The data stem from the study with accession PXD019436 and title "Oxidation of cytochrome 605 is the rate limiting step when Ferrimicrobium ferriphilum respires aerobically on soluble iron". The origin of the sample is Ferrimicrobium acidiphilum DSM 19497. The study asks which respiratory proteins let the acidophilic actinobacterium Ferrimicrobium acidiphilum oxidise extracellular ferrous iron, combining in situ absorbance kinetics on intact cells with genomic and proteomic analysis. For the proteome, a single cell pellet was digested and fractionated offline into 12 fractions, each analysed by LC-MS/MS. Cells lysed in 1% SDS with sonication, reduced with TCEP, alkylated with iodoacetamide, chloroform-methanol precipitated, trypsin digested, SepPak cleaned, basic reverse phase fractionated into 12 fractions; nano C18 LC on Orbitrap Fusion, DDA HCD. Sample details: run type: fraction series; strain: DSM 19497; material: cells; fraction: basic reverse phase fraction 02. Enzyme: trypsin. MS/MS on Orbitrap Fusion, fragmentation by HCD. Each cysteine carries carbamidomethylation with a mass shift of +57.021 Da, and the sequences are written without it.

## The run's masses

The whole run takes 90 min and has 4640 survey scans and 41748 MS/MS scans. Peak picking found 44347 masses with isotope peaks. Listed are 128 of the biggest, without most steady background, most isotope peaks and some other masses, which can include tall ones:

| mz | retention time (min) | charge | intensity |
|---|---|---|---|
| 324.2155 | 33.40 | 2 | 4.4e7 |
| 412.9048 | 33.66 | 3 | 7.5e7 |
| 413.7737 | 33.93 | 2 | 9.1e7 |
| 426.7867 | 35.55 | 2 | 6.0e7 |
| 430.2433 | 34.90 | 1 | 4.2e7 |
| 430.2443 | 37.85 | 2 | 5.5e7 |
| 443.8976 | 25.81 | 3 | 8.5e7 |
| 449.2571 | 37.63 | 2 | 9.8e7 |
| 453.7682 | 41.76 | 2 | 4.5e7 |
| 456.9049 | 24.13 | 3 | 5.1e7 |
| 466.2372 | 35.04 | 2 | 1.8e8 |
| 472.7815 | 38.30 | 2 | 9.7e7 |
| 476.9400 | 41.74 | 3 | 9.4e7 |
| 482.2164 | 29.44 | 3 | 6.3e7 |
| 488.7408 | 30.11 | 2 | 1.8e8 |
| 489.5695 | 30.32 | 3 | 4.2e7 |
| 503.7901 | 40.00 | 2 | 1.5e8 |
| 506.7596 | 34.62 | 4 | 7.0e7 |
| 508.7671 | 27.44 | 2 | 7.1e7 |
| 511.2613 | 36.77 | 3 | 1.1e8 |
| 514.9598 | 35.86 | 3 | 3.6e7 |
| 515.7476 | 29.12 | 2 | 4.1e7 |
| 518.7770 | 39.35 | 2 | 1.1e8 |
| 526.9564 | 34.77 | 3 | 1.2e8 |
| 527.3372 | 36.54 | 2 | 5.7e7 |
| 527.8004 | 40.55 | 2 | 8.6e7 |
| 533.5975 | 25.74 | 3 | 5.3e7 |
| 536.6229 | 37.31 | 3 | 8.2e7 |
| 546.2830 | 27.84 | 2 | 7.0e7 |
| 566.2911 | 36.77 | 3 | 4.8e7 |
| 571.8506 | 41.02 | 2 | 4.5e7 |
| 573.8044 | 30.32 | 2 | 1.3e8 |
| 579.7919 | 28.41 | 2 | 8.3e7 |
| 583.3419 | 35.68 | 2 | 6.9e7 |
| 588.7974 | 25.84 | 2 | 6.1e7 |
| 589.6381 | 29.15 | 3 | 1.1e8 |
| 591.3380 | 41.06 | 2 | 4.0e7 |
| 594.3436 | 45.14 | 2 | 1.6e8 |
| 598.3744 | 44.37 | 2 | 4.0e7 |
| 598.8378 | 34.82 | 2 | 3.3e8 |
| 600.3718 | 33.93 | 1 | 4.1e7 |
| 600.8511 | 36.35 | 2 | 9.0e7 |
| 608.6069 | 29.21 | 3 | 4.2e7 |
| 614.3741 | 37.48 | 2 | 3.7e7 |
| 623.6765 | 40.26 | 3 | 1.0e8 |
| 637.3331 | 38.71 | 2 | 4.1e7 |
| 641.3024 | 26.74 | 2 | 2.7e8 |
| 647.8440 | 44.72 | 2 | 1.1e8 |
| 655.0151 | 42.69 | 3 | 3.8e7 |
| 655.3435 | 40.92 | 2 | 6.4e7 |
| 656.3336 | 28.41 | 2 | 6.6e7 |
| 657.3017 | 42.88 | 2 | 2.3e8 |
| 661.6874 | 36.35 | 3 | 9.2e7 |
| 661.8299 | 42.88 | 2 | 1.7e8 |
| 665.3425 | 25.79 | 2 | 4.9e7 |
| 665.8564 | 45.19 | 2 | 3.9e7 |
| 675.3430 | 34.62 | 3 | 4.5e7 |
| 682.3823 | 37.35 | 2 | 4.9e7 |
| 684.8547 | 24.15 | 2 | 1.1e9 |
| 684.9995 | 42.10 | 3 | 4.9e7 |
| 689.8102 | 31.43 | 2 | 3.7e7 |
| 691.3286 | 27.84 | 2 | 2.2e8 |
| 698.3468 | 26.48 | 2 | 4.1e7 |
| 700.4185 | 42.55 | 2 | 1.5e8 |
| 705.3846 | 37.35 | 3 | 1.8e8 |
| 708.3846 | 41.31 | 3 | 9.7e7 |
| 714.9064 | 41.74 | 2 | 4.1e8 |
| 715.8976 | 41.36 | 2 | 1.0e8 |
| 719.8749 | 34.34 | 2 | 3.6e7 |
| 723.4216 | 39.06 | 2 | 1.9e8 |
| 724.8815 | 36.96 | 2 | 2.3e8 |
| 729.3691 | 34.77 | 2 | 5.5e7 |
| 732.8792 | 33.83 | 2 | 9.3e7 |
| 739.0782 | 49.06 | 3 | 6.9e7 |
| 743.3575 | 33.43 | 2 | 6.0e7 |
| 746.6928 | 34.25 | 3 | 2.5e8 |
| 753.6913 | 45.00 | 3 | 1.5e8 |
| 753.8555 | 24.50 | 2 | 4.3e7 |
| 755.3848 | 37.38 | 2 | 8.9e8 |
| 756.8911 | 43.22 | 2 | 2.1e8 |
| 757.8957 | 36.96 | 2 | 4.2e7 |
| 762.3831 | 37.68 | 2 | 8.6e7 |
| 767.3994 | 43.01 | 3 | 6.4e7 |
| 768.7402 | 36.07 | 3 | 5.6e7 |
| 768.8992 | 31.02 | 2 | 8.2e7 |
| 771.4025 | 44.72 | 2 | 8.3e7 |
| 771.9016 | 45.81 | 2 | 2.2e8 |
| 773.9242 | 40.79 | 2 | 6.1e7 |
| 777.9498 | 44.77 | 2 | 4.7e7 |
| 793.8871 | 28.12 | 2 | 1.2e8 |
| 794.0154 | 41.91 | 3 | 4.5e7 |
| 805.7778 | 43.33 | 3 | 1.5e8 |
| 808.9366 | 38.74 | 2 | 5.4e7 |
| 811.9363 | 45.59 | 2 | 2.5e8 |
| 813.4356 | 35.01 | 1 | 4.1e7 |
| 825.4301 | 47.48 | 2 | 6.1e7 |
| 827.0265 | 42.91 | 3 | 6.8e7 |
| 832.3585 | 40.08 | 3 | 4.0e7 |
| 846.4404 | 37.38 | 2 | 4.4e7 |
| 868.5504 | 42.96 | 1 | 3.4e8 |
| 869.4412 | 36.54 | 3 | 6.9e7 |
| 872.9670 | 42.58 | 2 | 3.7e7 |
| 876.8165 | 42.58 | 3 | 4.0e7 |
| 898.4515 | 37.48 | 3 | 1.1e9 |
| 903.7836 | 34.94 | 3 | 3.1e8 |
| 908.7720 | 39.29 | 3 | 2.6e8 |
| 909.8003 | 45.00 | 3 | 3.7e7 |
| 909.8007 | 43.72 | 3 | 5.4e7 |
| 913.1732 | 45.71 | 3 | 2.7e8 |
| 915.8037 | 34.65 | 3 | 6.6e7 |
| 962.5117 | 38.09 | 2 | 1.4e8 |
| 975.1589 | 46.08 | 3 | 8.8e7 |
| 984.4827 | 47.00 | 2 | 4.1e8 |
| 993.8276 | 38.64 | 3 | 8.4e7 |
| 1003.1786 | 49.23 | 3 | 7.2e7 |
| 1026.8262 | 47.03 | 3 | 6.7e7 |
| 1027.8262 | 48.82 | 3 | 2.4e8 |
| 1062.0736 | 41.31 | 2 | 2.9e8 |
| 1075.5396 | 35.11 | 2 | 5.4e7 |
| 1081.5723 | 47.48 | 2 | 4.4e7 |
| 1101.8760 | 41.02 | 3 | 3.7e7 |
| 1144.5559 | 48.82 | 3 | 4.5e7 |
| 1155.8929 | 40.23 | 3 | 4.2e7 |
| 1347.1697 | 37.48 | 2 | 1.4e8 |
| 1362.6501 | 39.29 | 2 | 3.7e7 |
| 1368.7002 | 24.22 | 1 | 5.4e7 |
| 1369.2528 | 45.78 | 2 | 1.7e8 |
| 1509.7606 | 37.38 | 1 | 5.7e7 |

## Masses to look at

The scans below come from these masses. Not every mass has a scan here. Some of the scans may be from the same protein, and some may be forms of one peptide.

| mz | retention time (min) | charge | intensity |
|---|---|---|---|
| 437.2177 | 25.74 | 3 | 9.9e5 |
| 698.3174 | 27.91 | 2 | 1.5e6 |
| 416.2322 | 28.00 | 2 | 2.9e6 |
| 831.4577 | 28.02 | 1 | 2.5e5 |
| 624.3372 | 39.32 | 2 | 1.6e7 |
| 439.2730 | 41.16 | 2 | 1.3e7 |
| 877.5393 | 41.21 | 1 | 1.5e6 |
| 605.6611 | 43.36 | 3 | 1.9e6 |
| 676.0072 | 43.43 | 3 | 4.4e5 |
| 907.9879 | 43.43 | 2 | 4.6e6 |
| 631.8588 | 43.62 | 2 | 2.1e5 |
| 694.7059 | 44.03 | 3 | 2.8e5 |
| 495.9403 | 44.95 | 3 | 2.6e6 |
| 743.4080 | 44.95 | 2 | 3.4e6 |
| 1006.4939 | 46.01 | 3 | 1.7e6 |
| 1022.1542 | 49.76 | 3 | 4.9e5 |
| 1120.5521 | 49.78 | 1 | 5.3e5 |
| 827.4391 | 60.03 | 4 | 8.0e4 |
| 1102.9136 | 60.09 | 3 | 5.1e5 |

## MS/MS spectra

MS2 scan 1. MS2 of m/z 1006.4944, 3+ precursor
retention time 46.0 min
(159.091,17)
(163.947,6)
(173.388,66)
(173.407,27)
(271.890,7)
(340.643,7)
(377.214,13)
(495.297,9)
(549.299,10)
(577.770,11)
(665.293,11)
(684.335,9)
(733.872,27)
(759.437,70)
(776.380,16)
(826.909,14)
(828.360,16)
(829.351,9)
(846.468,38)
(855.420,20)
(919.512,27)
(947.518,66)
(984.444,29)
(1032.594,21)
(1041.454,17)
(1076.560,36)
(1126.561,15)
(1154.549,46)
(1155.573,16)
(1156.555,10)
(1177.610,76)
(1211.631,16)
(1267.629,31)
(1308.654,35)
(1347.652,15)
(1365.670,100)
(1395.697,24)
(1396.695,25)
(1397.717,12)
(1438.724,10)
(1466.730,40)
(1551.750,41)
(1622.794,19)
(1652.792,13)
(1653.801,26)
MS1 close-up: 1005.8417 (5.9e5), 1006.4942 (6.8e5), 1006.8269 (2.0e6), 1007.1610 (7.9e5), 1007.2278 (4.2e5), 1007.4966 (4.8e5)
Peak labels: 377.21: y3 +TTR; 549.30: y5 +AT; 759.44: y7 +PI; 846.47: y8 +S; 947.52: y9 +T; 1076.56: y10 +E; 1177.61: y11 +T; 1308.65: y12 +M; 1365.67: y13 +G; 1551.75: y14 +W; 776.38: y14 2+; 1622.79: y15 +A; 665.29: b5; 828.36: b6 +Y; 984.44: b8 +GV; 1154.55: b10 +GL; 1267.63: b11 +L; 1395.70: b12 +Q; 1466.73: b13 +A; 733.87: b13 2+; 826.91: b14 2+ +W; 855.42: b15 2+ +G; 1347.65: y13-H2O; 1126.56: a10; 159.09: immonium W; 1396.70: b12 M+1
Sequences that fit:
  SYREEYGVGLLQAWGMTETSPIATTTR | near certain
From: Long-chain-fatty-acid--CoA ligase (FEAC_00250, A0A0D8FY06)

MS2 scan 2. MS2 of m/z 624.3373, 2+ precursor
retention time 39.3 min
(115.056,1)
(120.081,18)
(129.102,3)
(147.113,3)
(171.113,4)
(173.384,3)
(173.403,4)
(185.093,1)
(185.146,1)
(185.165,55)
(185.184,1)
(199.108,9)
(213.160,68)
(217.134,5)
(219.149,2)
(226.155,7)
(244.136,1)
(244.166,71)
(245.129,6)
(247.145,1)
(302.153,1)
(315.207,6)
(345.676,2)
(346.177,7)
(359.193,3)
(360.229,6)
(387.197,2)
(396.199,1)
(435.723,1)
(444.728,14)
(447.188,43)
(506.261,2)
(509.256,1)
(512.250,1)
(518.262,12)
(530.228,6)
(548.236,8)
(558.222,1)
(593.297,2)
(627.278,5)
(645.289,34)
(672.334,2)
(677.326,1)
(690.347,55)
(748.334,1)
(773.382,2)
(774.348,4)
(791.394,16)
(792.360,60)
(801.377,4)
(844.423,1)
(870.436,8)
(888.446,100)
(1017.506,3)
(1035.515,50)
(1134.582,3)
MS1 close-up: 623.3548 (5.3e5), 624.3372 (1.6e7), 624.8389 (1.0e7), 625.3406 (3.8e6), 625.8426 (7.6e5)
Peak labels: 147.11: y1 +K; 244.17: y2 +P; 359.19: y3 +D; 506.26: y4 +F; 593.30: y5 +S; 690.35: y6 +P; 345.68: y6 2+; 791.39: y7 +T; 396.20: y7 2+; 888.45: y8 +P; 444.73: y8 2+; 1035.52: y9 +F; 518.26: y9 2+; 1134.58: y10 +V; 213.16: b2 +IV; 360.23: b3 +F; 129.10: y1-H2O; 226.16: y2-H2O; 672.33: y6-H2O; 773.38: y7-H2O; 387.20: y7-H2O 2+; 870.44: y8-H2O; 435.72: y8-H2O 2+; 1017.51: y9-H2O; 509.26: y9-H2O 2+; 185.17: a2; 171.11: internal-PT-CO; 185.09: internal-PS; 199.11: internal-PT; 217.13: internal-FP-CO; 219.15: internal-VF-CO; 245.13: internal-FP; 247.15: internal-VF; 346.18: internal-FPT; 447.19: internal-PSFD; 645.29: internal-PTPSFD; 120.08: immonium F
Sequences that fit:
  IVFPTPSFDPK | near certain
From: Long-chain-fatty-acid--CoA ligase (FEAC_00250, A0A0D8FY06)

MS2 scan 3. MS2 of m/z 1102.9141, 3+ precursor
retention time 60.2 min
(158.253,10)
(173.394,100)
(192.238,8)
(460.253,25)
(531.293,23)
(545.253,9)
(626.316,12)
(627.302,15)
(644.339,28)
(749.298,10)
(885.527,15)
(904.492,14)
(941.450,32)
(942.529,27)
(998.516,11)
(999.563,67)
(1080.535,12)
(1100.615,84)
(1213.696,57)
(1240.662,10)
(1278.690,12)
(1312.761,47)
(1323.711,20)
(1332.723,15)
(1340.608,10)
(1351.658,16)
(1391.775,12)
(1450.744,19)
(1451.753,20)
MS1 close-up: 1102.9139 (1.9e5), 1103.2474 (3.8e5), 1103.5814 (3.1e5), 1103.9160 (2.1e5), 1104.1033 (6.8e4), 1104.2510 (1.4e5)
Peak labels: 460.25: y4; 531.29: y5 +A; 885.53: y9; 942.53: y10 +G; 999.56: y11 +G; 1100.62: y12 +T; 1213.70: y13 +L; 1312.76: y14 +V; 998.52: y30 3+; 1450.74: b14; 1323.71: y27-NH3 2+; 626.32: b6-H2O; 627.30: b6-NH3; 1451.75: b14 M+1
Sequences that fit:
  VTLDNTPPELAADIMDQGIVLTGGGALLAGLDR | very likely
From: Cell shape-determining protein MreB (mreB1, A0A0D8FY42)

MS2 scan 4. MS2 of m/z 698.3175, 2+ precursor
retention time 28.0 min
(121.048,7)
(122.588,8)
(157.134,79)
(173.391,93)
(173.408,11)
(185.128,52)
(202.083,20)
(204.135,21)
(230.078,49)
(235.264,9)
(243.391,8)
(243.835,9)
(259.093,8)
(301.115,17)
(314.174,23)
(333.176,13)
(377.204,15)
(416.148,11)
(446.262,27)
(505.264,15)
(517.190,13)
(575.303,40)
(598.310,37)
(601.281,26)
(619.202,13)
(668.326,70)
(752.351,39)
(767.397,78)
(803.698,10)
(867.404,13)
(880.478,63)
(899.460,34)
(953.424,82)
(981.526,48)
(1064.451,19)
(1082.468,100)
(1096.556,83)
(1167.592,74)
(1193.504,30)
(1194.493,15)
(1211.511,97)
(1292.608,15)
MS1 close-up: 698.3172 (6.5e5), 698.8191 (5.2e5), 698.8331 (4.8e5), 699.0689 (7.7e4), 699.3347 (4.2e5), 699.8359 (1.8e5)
Peak labels: nothing assigned
Sequences that fit: no confident match

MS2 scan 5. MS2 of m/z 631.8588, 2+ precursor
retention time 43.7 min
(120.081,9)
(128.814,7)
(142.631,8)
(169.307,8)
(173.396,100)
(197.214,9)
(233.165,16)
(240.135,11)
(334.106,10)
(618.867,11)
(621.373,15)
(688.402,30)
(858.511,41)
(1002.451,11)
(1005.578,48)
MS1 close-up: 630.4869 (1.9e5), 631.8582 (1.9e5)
Peak labels: 688.40: y6; 858.51: y8 +GI; 1005.58: y9 +F; 240.14: b3-H2O; 120.08: immonium F
Sequences that fit:
  ASVFGITLAEVR | very likely
From: Hydrolase (FEAC_13250, A0A0D8FVL9)

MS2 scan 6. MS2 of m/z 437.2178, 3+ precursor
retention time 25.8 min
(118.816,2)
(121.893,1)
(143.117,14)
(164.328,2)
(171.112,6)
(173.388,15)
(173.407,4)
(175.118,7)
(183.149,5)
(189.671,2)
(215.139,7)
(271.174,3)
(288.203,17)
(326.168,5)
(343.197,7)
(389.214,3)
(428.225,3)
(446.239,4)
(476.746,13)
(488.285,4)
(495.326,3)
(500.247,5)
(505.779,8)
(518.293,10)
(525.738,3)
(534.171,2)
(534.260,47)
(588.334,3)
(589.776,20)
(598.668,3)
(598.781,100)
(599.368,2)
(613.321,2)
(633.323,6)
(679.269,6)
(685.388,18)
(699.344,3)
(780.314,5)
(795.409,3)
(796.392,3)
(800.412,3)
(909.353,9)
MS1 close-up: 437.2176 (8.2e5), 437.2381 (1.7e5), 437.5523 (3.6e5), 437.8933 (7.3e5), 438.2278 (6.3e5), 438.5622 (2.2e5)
Peak labels: 175.12: y1 +R; 288.20: y2 +L; 518.29: y4 +TE; 633.32: y5 +D; 476.75: y7 2+ +RY; 534.26: y8 2+ +D; 598.78: y9 2+ +E; 271.17: y2-NH3; 589.78: y9-H2O 2+; 215.14: a2
Sequences that fit:
  IEDRYDTELR | near certain
From: Hydrolase (FEAC_13250, A0A0D8FVL9)

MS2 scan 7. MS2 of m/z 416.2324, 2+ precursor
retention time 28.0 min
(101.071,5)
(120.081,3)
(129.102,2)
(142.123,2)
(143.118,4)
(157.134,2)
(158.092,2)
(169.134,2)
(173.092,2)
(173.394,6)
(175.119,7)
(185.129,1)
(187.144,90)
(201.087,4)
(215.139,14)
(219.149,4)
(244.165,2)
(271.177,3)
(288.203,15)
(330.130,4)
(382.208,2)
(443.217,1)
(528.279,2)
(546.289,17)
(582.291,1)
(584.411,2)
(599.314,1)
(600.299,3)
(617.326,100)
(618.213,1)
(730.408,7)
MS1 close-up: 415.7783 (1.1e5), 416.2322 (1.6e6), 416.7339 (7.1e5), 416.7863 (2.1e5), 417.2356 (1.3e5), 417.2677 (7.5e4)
Peak labels: 175.12: y1 +R; 288.20: y2 +L; 546.29: y4 +EE; 617.33: y5 +A; 730.41: y6 +L; 215.14: b2 +TL; 158.09: y1-NH3; 271.18: y2-NH3; 528.28: y4-H2O; 599.31: y5-H2O; 600.30: y5-NH3; 187.14: a2; 157.13: internal-LA-CO; 173.09: internal-AE-CO; 185.13: internal-LA; 201.09: internal-AE; 330.13: internal-AEE; 443.22: internal-LAEE
Sequences that fit:
  TLAEELR | near certain
From: Dihydroxy-acid dehydratase (ilvD, A0A0D8FWM1)

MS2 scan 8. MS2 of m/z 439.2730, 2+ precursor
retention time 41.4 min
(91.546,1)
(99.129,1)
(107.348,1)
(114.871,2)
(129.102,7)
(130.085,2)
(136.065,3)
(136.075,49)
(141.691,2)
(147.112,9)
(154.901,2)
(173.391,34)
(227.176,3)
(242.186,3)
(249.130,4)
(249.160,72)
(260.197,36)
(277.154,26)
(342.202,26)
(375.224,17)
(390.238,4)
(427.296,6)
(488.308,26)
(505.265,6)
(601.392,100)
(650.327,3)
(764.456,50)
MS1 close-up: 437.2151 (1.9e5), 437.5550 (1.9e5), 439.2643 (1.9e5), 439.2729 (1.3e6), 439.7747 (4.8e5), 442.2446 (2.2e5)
Peak labels: 147.11: y1 +K; 260.20: y2 +L; 375.22: y3 +D; 488.31: y4 +L; 601.39: y5 +L; 764.46: y6 +Y; 277.15: b2 +LY; 390.24: b3 +L; 129.10: y1-H2O; 130.09: y1-NH3; 242.19: y2-H2O; 249.16: a2; 227.18: internal-LL; 342.20: internal-LLD; 505.27: internal-YLLD; 136.08: immonium Y
Sequences that fit:
  LYLLDLK | near certain
From: Hydrolase (FEAC_13250, A0A0D8FVL9)

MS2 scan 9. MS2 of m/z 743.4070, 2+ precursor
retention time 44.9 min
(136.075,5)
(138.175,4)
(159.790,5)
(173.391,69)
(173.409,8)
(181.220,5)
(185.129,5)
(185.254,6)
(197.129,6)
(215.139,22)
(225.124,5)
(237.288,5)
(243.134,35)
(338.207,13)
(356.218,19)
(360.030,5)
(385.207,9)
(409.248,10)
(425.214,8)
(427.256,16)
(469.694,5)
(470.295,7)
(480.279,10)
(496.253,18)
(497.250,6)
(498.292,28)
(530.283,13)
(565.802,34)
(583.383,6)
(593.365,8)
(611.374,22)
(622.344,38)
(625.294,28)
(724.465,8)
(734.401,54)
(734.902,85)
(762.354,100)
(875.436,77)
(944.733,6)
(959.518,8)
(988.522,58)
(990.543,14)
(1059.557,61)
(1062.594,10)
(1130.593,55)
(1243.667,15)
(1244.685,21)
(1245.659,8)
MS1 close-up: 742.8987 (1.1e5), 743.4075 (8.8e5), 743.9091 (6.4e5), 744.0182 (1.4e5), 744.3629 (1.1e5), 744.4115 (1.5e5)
Peak labels: 425.21: y3 +YSR; 496.25: y4 +A; 625.29: y5 +E; 762.35: y6 +H; 875.44: y7 +L; 988.52: y8 +L; 1059.56: y9 +A; 530.28: y9 2+; 1130.59: y10 +A; 565.80: y10 2+; 622.34: y11 2+ +L; 243.13: b2 +EL; 356.22: b3 +L; 427.26: b4 +A; 498.29: b5 +A; 611.37: b6 +L; 724.47: b7 +L; 225.12: b2-H2O; 338.21: b3-H2O; 409.25: b4-H2O; 480.28: b5-H2O; 593.37: b6-H2O; 215.14: a2; 470.30: a5; 583.38: a6; 734.40: precursor-H2O 2+; 185.13: internal-LA; 136.08: immonium Y; 734.90: precursor-H2O 2+ M+1
Sequences that fit:
  ELLAALLHEAYSR | near certain
From: N-acetyltransferase domain-containing protein (FEAC_24580, A0A0D8FUA4)

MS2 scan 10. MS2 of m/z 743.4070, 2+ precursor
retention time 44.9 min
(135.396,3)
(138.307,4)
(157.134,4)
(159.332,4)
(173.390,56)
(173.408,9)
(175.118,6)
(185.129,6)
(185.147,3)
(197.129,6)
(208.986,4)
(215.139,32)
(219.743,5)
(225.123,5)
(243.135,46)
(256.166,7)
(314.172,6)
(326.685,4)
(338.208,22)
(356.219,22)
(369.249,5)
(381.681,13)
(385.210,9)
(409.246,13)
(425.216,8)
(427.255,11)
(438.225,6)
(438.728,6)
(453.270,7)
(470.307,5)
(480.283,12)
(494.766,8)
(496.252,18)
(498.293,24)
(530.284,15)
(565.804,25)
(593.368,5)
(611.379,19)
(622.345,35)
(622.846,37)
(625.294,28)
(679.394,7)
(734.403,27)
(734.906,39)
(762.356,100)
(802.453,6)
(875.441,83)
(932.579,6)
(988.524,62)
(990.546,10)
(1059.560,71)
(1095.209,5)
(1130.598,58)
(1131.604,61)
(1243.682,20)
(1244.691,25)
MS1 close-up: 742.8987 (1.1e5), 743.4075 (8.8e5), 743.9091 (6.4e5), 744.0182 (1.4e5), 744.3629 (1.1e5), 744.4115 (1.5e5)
Same precursor as scan 9 and at about the same time. Shared peaks include that scan's y6, y7, y8, y9, y9 2+, y10, y10 2+ and y11 2+.
Peak labels: 175.12: y1 +R; 425.22: y3 +YS; 496.25: y4 +A; 625.29: y5 +E; 762.36: y6 +H; 381.68: y6 2+; 875.44: y7 +L; 438.23: y7 2+; 988.52: y8 +L; 494.77: y8 2+; 1059.56: y9 +A; 530.28: y9 2+; 1130.60: y10 +A; 565.80: y10 2+; 1243.68: y11 +L; 622.35: y11 2+; 243.14: b2 +EL; 356.22: b3 +L; 427.26: b4 +A; 498.29: b5 +A; 611.38: b6 +L; 225.12: b2-H2O; 338.21: b3-H2O; 409.25: b4-H2O; 480.28: b5-H2O; 593.37: b6-H2O; 215.14: a2; 734.40: precursor-H2O 2+; 157.13: internal-LA-CO; 185.13: internal-LA; 256.17: internal-LAA; 369.25: internal-LLAA; 438.73: y7 2+ M+1; 622.85: y11 2+ M+1; 734.91: precursor-H2O 2+ M+1; 1131.60: y10 M+1; 1244.69: y11 M+1
Sequences that fit:
  ELLAALLHEAYSR | near certain
From: N-acetyltransferase domain-containing protein (FEAC_24580, A0A0D8FUA4)

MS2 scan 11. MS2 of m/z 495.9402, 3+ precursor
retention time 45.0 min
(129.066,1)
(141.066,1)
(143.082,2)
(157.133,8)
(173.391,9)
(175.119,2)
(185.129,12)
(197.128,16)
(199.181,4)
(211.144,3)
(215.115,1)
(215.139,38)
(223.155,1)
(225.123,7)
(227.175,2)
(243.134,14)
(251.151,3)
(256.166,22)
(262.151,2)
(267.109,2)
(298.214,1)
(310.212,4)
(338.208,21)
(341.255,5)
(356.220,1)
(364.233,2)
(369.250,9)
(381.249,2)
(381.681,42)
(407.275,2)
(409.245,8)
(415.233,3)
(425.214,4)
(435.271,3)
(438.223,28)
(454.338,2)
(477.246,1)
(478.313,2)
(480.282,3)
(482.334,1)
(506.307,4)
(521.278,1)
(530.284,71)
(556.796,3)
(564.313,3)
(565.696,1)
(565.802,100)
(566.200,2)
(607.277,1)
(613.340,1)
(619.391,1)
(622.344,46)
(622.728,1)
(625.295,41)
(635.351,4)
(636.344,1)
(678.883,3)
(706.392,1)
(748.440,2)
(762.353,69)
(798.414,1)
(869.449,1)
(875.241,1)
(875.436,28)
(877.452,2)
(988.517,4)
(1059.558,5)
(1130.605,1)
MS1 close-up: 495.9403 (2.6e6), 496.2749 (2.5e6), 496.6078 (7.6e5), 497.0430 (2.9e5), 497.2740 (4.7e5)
Same neutral mass as scan 9, at another charge and at about the same time. Recurring here: scan 9's y6, y7, y8, y9, y9 2+, y10, y10 2+ and y11 2+.
Peak labels: 175.12: y1 +R; 262.15: y2 +S; 425.21: y3 +Y; 625.30: y5 +EA; 762.35: y6 +H; 381.68: y6 2+; 875.44: y7 +L; 438.22: y7 2+; 988.52: y8 +L; 1059.56: y9 +A; 530.28: y9 2+; 1130.61: y10 +A; 565.80: y10 2+; 622.34: y11 2+ +L; 415.23: y11 3+; 678.88: y12 2+ +L; 243.13: b2 +EL; 356.22: b3 +L; 521.28: y9-H2O 2+; 556.80: y10-H2O 2+; 613.34: y11-H2O 2+; 225.12: b2-H2O; 338.21: b3-H2O; 409.25: b4-H2O; 480.28: b5-H2O; 215.14: a2; 143.08: internal-AA; 157.13: internal-LA-CO; 185.13: internal-LA; 199.18: internal-LL-CO; 223.16: internal-LH-CO; 227.18: internal-LL; 251.15: internal-LH; 256.17: internal-LAA; 267.11: internal-HE; 298.21: internal-LLA; 364.23: internal-LLH; 369.25: internal-LLAA; 435.27: internal-ALLH
Sequences that fit:
  ELLAALLHEAYSR | near certain
From: N-acetyltransferase domain-containing protein (FEAC_24580, A0A0D8FUA4)

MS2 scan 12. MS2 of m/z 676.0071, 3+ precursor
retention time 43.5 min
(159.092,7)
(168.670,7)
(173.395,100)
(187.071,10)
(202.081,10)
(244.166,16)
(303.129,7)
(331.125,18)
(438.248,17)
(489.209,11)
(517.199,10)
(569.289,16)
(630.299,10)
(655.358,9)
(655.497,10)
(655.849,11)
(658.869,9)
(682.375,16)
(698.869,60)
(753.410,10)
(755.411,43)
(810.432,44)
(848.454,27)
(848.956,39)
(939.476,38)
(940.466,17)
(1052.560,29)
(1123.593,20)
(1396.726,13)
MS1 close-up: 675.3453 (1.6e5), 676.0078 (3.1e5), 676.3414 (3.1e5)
Peak labels: 244.17: y2 +PK; 438.25: y4 +GH; 569.29: y5 +M; 682.38: y6 +L; 753.41: y7 +A; 810.43: y8 +G; 939.48: y9 +E; 1052.56: y10 +L; 1123.59: y11 +A; 655.36: y13 2+ +SV; 1396.73: y14 +S; 698.87: y14 2+; 755.41: y15 2+ +I; 848.45: y16 2+ +W; 202.08: b3 +SGG; 331.13: b4 +E; 517.20: b5 +W; 630.30: b6 +I; 940.47: b19 2+; 303.13: a4; 489.21: a5; 187.07: internal-GE; 159.09: immonium W; 848.96: y16 2+ M+1
Sequences that fit:
  SGGEWISSVALEGALMGHPK | near certain
From: Long-chain-fatty-acid--CoA ligase (FEAC_00250, A0A0D8FY06)

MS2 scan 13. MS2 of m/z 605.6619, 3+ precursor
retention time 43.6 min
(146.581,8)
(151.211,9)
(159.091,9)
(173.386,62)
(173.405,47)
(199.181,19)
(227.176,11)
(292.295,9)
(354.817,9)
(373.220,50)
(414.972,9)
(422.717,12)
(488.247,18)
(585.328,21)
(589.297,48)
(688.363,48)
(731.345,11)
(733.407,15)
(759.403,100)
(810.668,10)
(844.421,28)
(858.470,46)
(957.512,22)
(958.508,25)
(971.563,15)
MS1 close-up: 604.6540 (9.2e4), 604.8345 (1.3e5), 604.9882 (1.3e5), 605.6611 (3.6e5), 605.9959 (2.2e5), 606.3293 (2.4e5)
Peak labels: 373.22: y3 +PTR; 488.25: y4 +D; 589.30: y5 +T; 688.36: y6 +V; 759.40: y7 +A; 858.47: y8 +V; 971.56: y9 +I; 227.18: b2 +LI; 585.33: b6; 844.42: b8 +MQ; 957.51: b9 +I; 199.18: a2; 958.51: b9 M+1
Sequences that fit:
  LIDSGVMQIVAVTDPTR | near certain
From: Regulatory protein AsnC (asnC, A0A0D8FZ08)

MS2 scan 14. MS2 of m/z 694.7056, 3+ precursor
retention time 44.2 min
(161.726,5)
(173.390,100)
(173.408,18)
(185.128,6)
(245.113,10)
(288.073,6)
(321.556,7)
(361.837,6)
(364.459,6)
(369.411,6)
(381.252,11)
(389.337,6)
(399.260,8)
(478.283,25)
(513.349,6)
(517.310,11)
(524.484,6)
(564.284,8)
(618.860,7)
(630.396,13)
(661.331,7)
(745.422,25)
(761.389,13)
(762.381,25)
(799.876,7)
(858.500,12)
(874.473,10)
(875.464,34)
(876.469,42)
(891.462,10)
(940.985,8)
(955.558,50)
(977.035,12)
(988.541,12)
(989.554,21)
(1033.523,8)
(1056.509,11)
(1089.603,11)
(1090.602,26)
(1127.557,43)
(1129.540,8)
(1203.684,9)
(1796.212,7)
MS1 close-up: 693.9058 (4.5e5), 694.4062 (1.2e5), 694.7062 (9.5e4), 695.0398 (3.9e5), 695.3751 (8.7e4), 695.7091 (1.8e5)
Peak labels: 517.31: y5; 630.40: y6 +L; 745.42: y7 +D; 858.50: y8 +I; 955.56: y9 +P; 478.28: y9 2+; 1056.51: b9; 1127.56: b10 +A; 564.28: b10 2+
Sequences that fit:
  MDENRPLSLAPIDLSALAR | very likely
From: histidine kinase (tcrY, A0A0D8FYA4)

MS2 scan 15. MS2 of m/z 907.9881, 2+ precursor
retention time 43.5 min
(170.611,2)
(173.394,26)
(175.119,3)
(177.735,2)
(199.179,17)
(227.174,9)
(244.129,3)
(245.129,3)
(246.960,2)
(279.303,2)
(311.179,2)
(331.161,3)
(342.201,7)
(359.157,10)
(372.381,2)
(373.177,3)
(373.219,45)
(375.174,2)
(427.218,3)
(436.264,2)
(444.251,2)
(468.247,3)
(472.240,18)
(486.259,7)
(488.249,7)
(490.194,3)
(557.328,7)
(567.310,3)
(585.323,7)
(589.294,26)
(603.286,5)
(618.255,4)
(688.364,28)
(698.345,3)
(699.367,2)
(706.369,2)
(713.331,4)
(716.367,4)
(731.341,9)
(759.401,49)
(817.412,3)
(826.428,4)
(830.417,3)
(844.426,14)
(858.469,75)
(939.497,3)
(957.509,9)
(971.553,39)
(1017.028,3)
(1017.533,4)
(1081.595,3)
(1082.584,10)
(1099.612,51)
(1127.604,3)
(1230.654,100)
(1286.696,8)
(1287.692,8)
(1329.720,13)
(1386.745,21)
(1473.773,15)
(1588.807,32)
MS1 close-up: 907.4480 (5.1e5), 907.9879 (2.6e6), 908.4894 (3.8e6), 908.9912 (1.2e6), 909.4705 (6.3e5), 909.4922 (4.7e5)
Same neutral mass as scan 13, at another charge and at about the same time. Shared peaks include scan 13's b9, y3, y4, y5, y6, y7, y8 and y9.
Peak labels: 175.12: y1 +R; 373.22: y3 +PT; 488.25: y4 +D; 589.29: y5 +T; 688.36: y6 +V; 759.40: y7 +A; 858.47: y8 +V; 971.55: y9 +I; 1099.61: y10 +Q; 1230.65: y11 +M; 1329.72: y12 +V; 1386.75: y13 +G; 1473.77: y14 +S; 1588.81: y15 +D; 227.17: b2 +LI; 342.20: b3 +D; 486.26: b5 +SG; 585.32: b6 +V; 716.37: b7 +M; 844.43: b8 +Q; 957.51: b9 +I; 1127.60: b11 +VA; 1081.60: y10-H2O; 1082.58: y10-NH3; 468.25: b5-H2O; 567.31: b6-H2O; 939.50: b9-H2O; 199.18: a2; 557.33: a6; 244.13: internal-SGV; 359.16: internal-DSGV
Sequences that fit:
  LIDSGVMQIVAVTDPTR | near certain
From: Regulatory protein AsnC (asnC, A0A0D8FZ08)

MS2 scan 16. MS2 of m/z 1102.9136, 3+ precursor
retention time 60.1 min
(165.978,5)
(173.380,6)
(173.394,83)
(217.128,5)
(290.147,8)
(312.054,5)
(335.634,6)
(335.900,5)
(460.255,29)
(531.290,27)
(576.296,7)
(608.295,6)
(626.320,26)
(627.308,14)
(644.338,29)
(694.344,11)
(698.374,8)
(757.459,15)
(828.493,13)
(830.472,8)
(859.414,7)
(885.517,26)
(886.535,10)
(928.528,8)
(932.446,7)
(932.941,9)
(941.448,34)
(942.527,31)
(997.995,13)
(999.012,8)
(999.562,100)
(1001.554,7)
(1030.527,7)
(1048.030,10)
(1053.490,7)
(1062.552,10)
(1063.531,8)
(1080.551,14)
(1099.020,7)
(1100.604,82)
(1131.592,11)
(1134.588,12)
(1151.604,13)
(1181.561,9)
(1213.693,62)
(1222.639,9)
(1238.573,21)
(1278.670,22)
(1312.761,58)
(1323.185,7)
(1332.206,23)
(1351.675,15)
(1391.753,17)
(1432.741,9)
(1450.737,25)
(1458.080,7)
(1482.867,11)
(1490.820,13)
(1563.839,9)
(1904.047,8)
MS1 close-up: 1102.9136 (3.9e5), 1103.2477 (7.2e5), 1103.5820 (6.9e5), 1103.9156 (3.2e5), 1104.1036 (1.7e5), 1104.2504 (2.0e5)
Same precursor as scan 3 and at about the same time. Shared peaks include scan 3's y4, y5, y9, y10, y11, y12, y13 and y14.
Peak labels: 290.15: y2 +DR; 460.26: y4 +GL; 531.29: y5 +A; 757.46: y7 +LL; 828.49: y8 +A; 885.52: y9 +G; 942.53: y10 +G; 999.56: y11 +G; 1100.60: y12 +T; 1213.69: y13 +L; 1312.76: y14 +V; 1482.87: y16 +GI; 1332.21: y27 2+; 644.34: b6; 1080.55: b10; 1151.60: b11 +A; 1222.64: b12 +A; 1450.74: b14 +DI; 1323.19: y27-H2O 2+; 626.32: b6-H2O; 627.31: b6-NH3; 1062.55: b10-H2O; 1063.53: b10-NH3; 1134.59: b11-NH3; 1432.74: b14-H2O
Sequences that fit:
  VTLDNTPPELAADIMDQGIVLTGGGALLAGLDR | near certain
From: Cell shape-determining protein MreB (mreB1, A0A0D8FY42)

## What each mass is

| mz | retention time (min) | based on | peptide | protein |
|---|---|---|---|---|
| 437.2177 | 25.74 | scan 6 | IEDRYDTELR | Hydrolase (A0A0D8FVL9) |
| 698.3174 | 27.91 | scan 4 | unknown | - |
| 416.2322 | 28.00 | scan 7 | TLAEELR | ilvD |
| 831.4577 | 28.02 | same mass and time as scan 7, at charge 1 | TLAEELR | ilvD |
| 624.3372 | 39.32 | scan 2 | IVFPTPSFDPK | Long-chain-fatty-acid--CoA ligase (A0A0D8FY06) |
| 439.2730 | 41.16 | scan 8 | LYLLDLK | Hydrolase (A0A0D8FVL9) |
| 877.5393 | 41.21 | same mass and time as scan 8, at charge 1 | LYLLDLK | Hydrolase (A0A0D8FVL9) |
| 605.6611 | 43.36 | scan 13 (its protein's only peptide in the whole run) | LIDSGVMQIVAVTDPTR | asnC (rests on one peptide) |
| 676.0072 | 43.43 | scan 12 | SGGEWISSVALEGALMGHPK | Long-chain-fatty-acid--CoA ligase (A0A0D8FY06) |
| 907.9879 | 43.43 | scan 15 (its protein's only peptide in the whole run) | LIDSGVMQIVAVTDPTR | asnC (rests on one peptide) |
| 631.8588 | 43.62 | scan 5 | ASVFGITLAEVR | Hydrolase (A0A0D8FVL9) |
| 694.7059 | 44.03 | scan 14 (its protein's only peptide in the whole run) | MDENRPLSLAPIDLSALAR | tcrY (rests on one peptide) |
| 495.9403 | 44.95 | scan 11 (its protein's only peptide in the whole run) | ELLAALLHEAYSR | N-acetyltransferase domain-containing protein (A0A0D8FUA4) (rests on one peptide) |
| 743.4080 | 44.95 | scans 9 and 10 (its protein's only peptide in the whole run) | ELLAALLHEAYSR | N-acetyltransferase domain-containing protein (A0A0D8FUA4) (rests on one peptide) |
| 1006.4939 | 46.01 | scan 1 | SYREEYGVGLLQAWGMTETSPIATTTR | Long-chain-fatty-acid--CoA ligase (A0A0D8FY06) |
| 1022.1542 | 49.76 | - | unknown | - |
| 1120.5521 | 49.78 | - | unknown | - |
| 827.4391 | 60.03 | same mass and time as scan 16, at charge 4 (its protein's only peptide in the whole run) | VTLDNTPPELAADIMDQGIVLTGGGALLAGLDR | mreB1 (rests on one peptide) |
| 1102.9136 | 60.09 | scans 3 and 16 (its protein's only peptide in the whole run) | VTLDNTPPELAADIMDQGIVLTGGGALLAGLDR | mreB1 (rests on one peptide) |

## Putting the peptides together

- Scans 1, 2 and 12: 3 peptides of Long-chain-fatty-acid--CoA ligase (FEAC_00250, A0A0D8FY06). These scans cover residues 238-248, 303-329 and 430-449 of its 527 residues.
- Scans 5, 6 and 8: 3 peptides of Hydrolase (FEAC_13250, A0A0D8FVL9). These scans cover residues 223-239 and 330-341 of its 391 residues.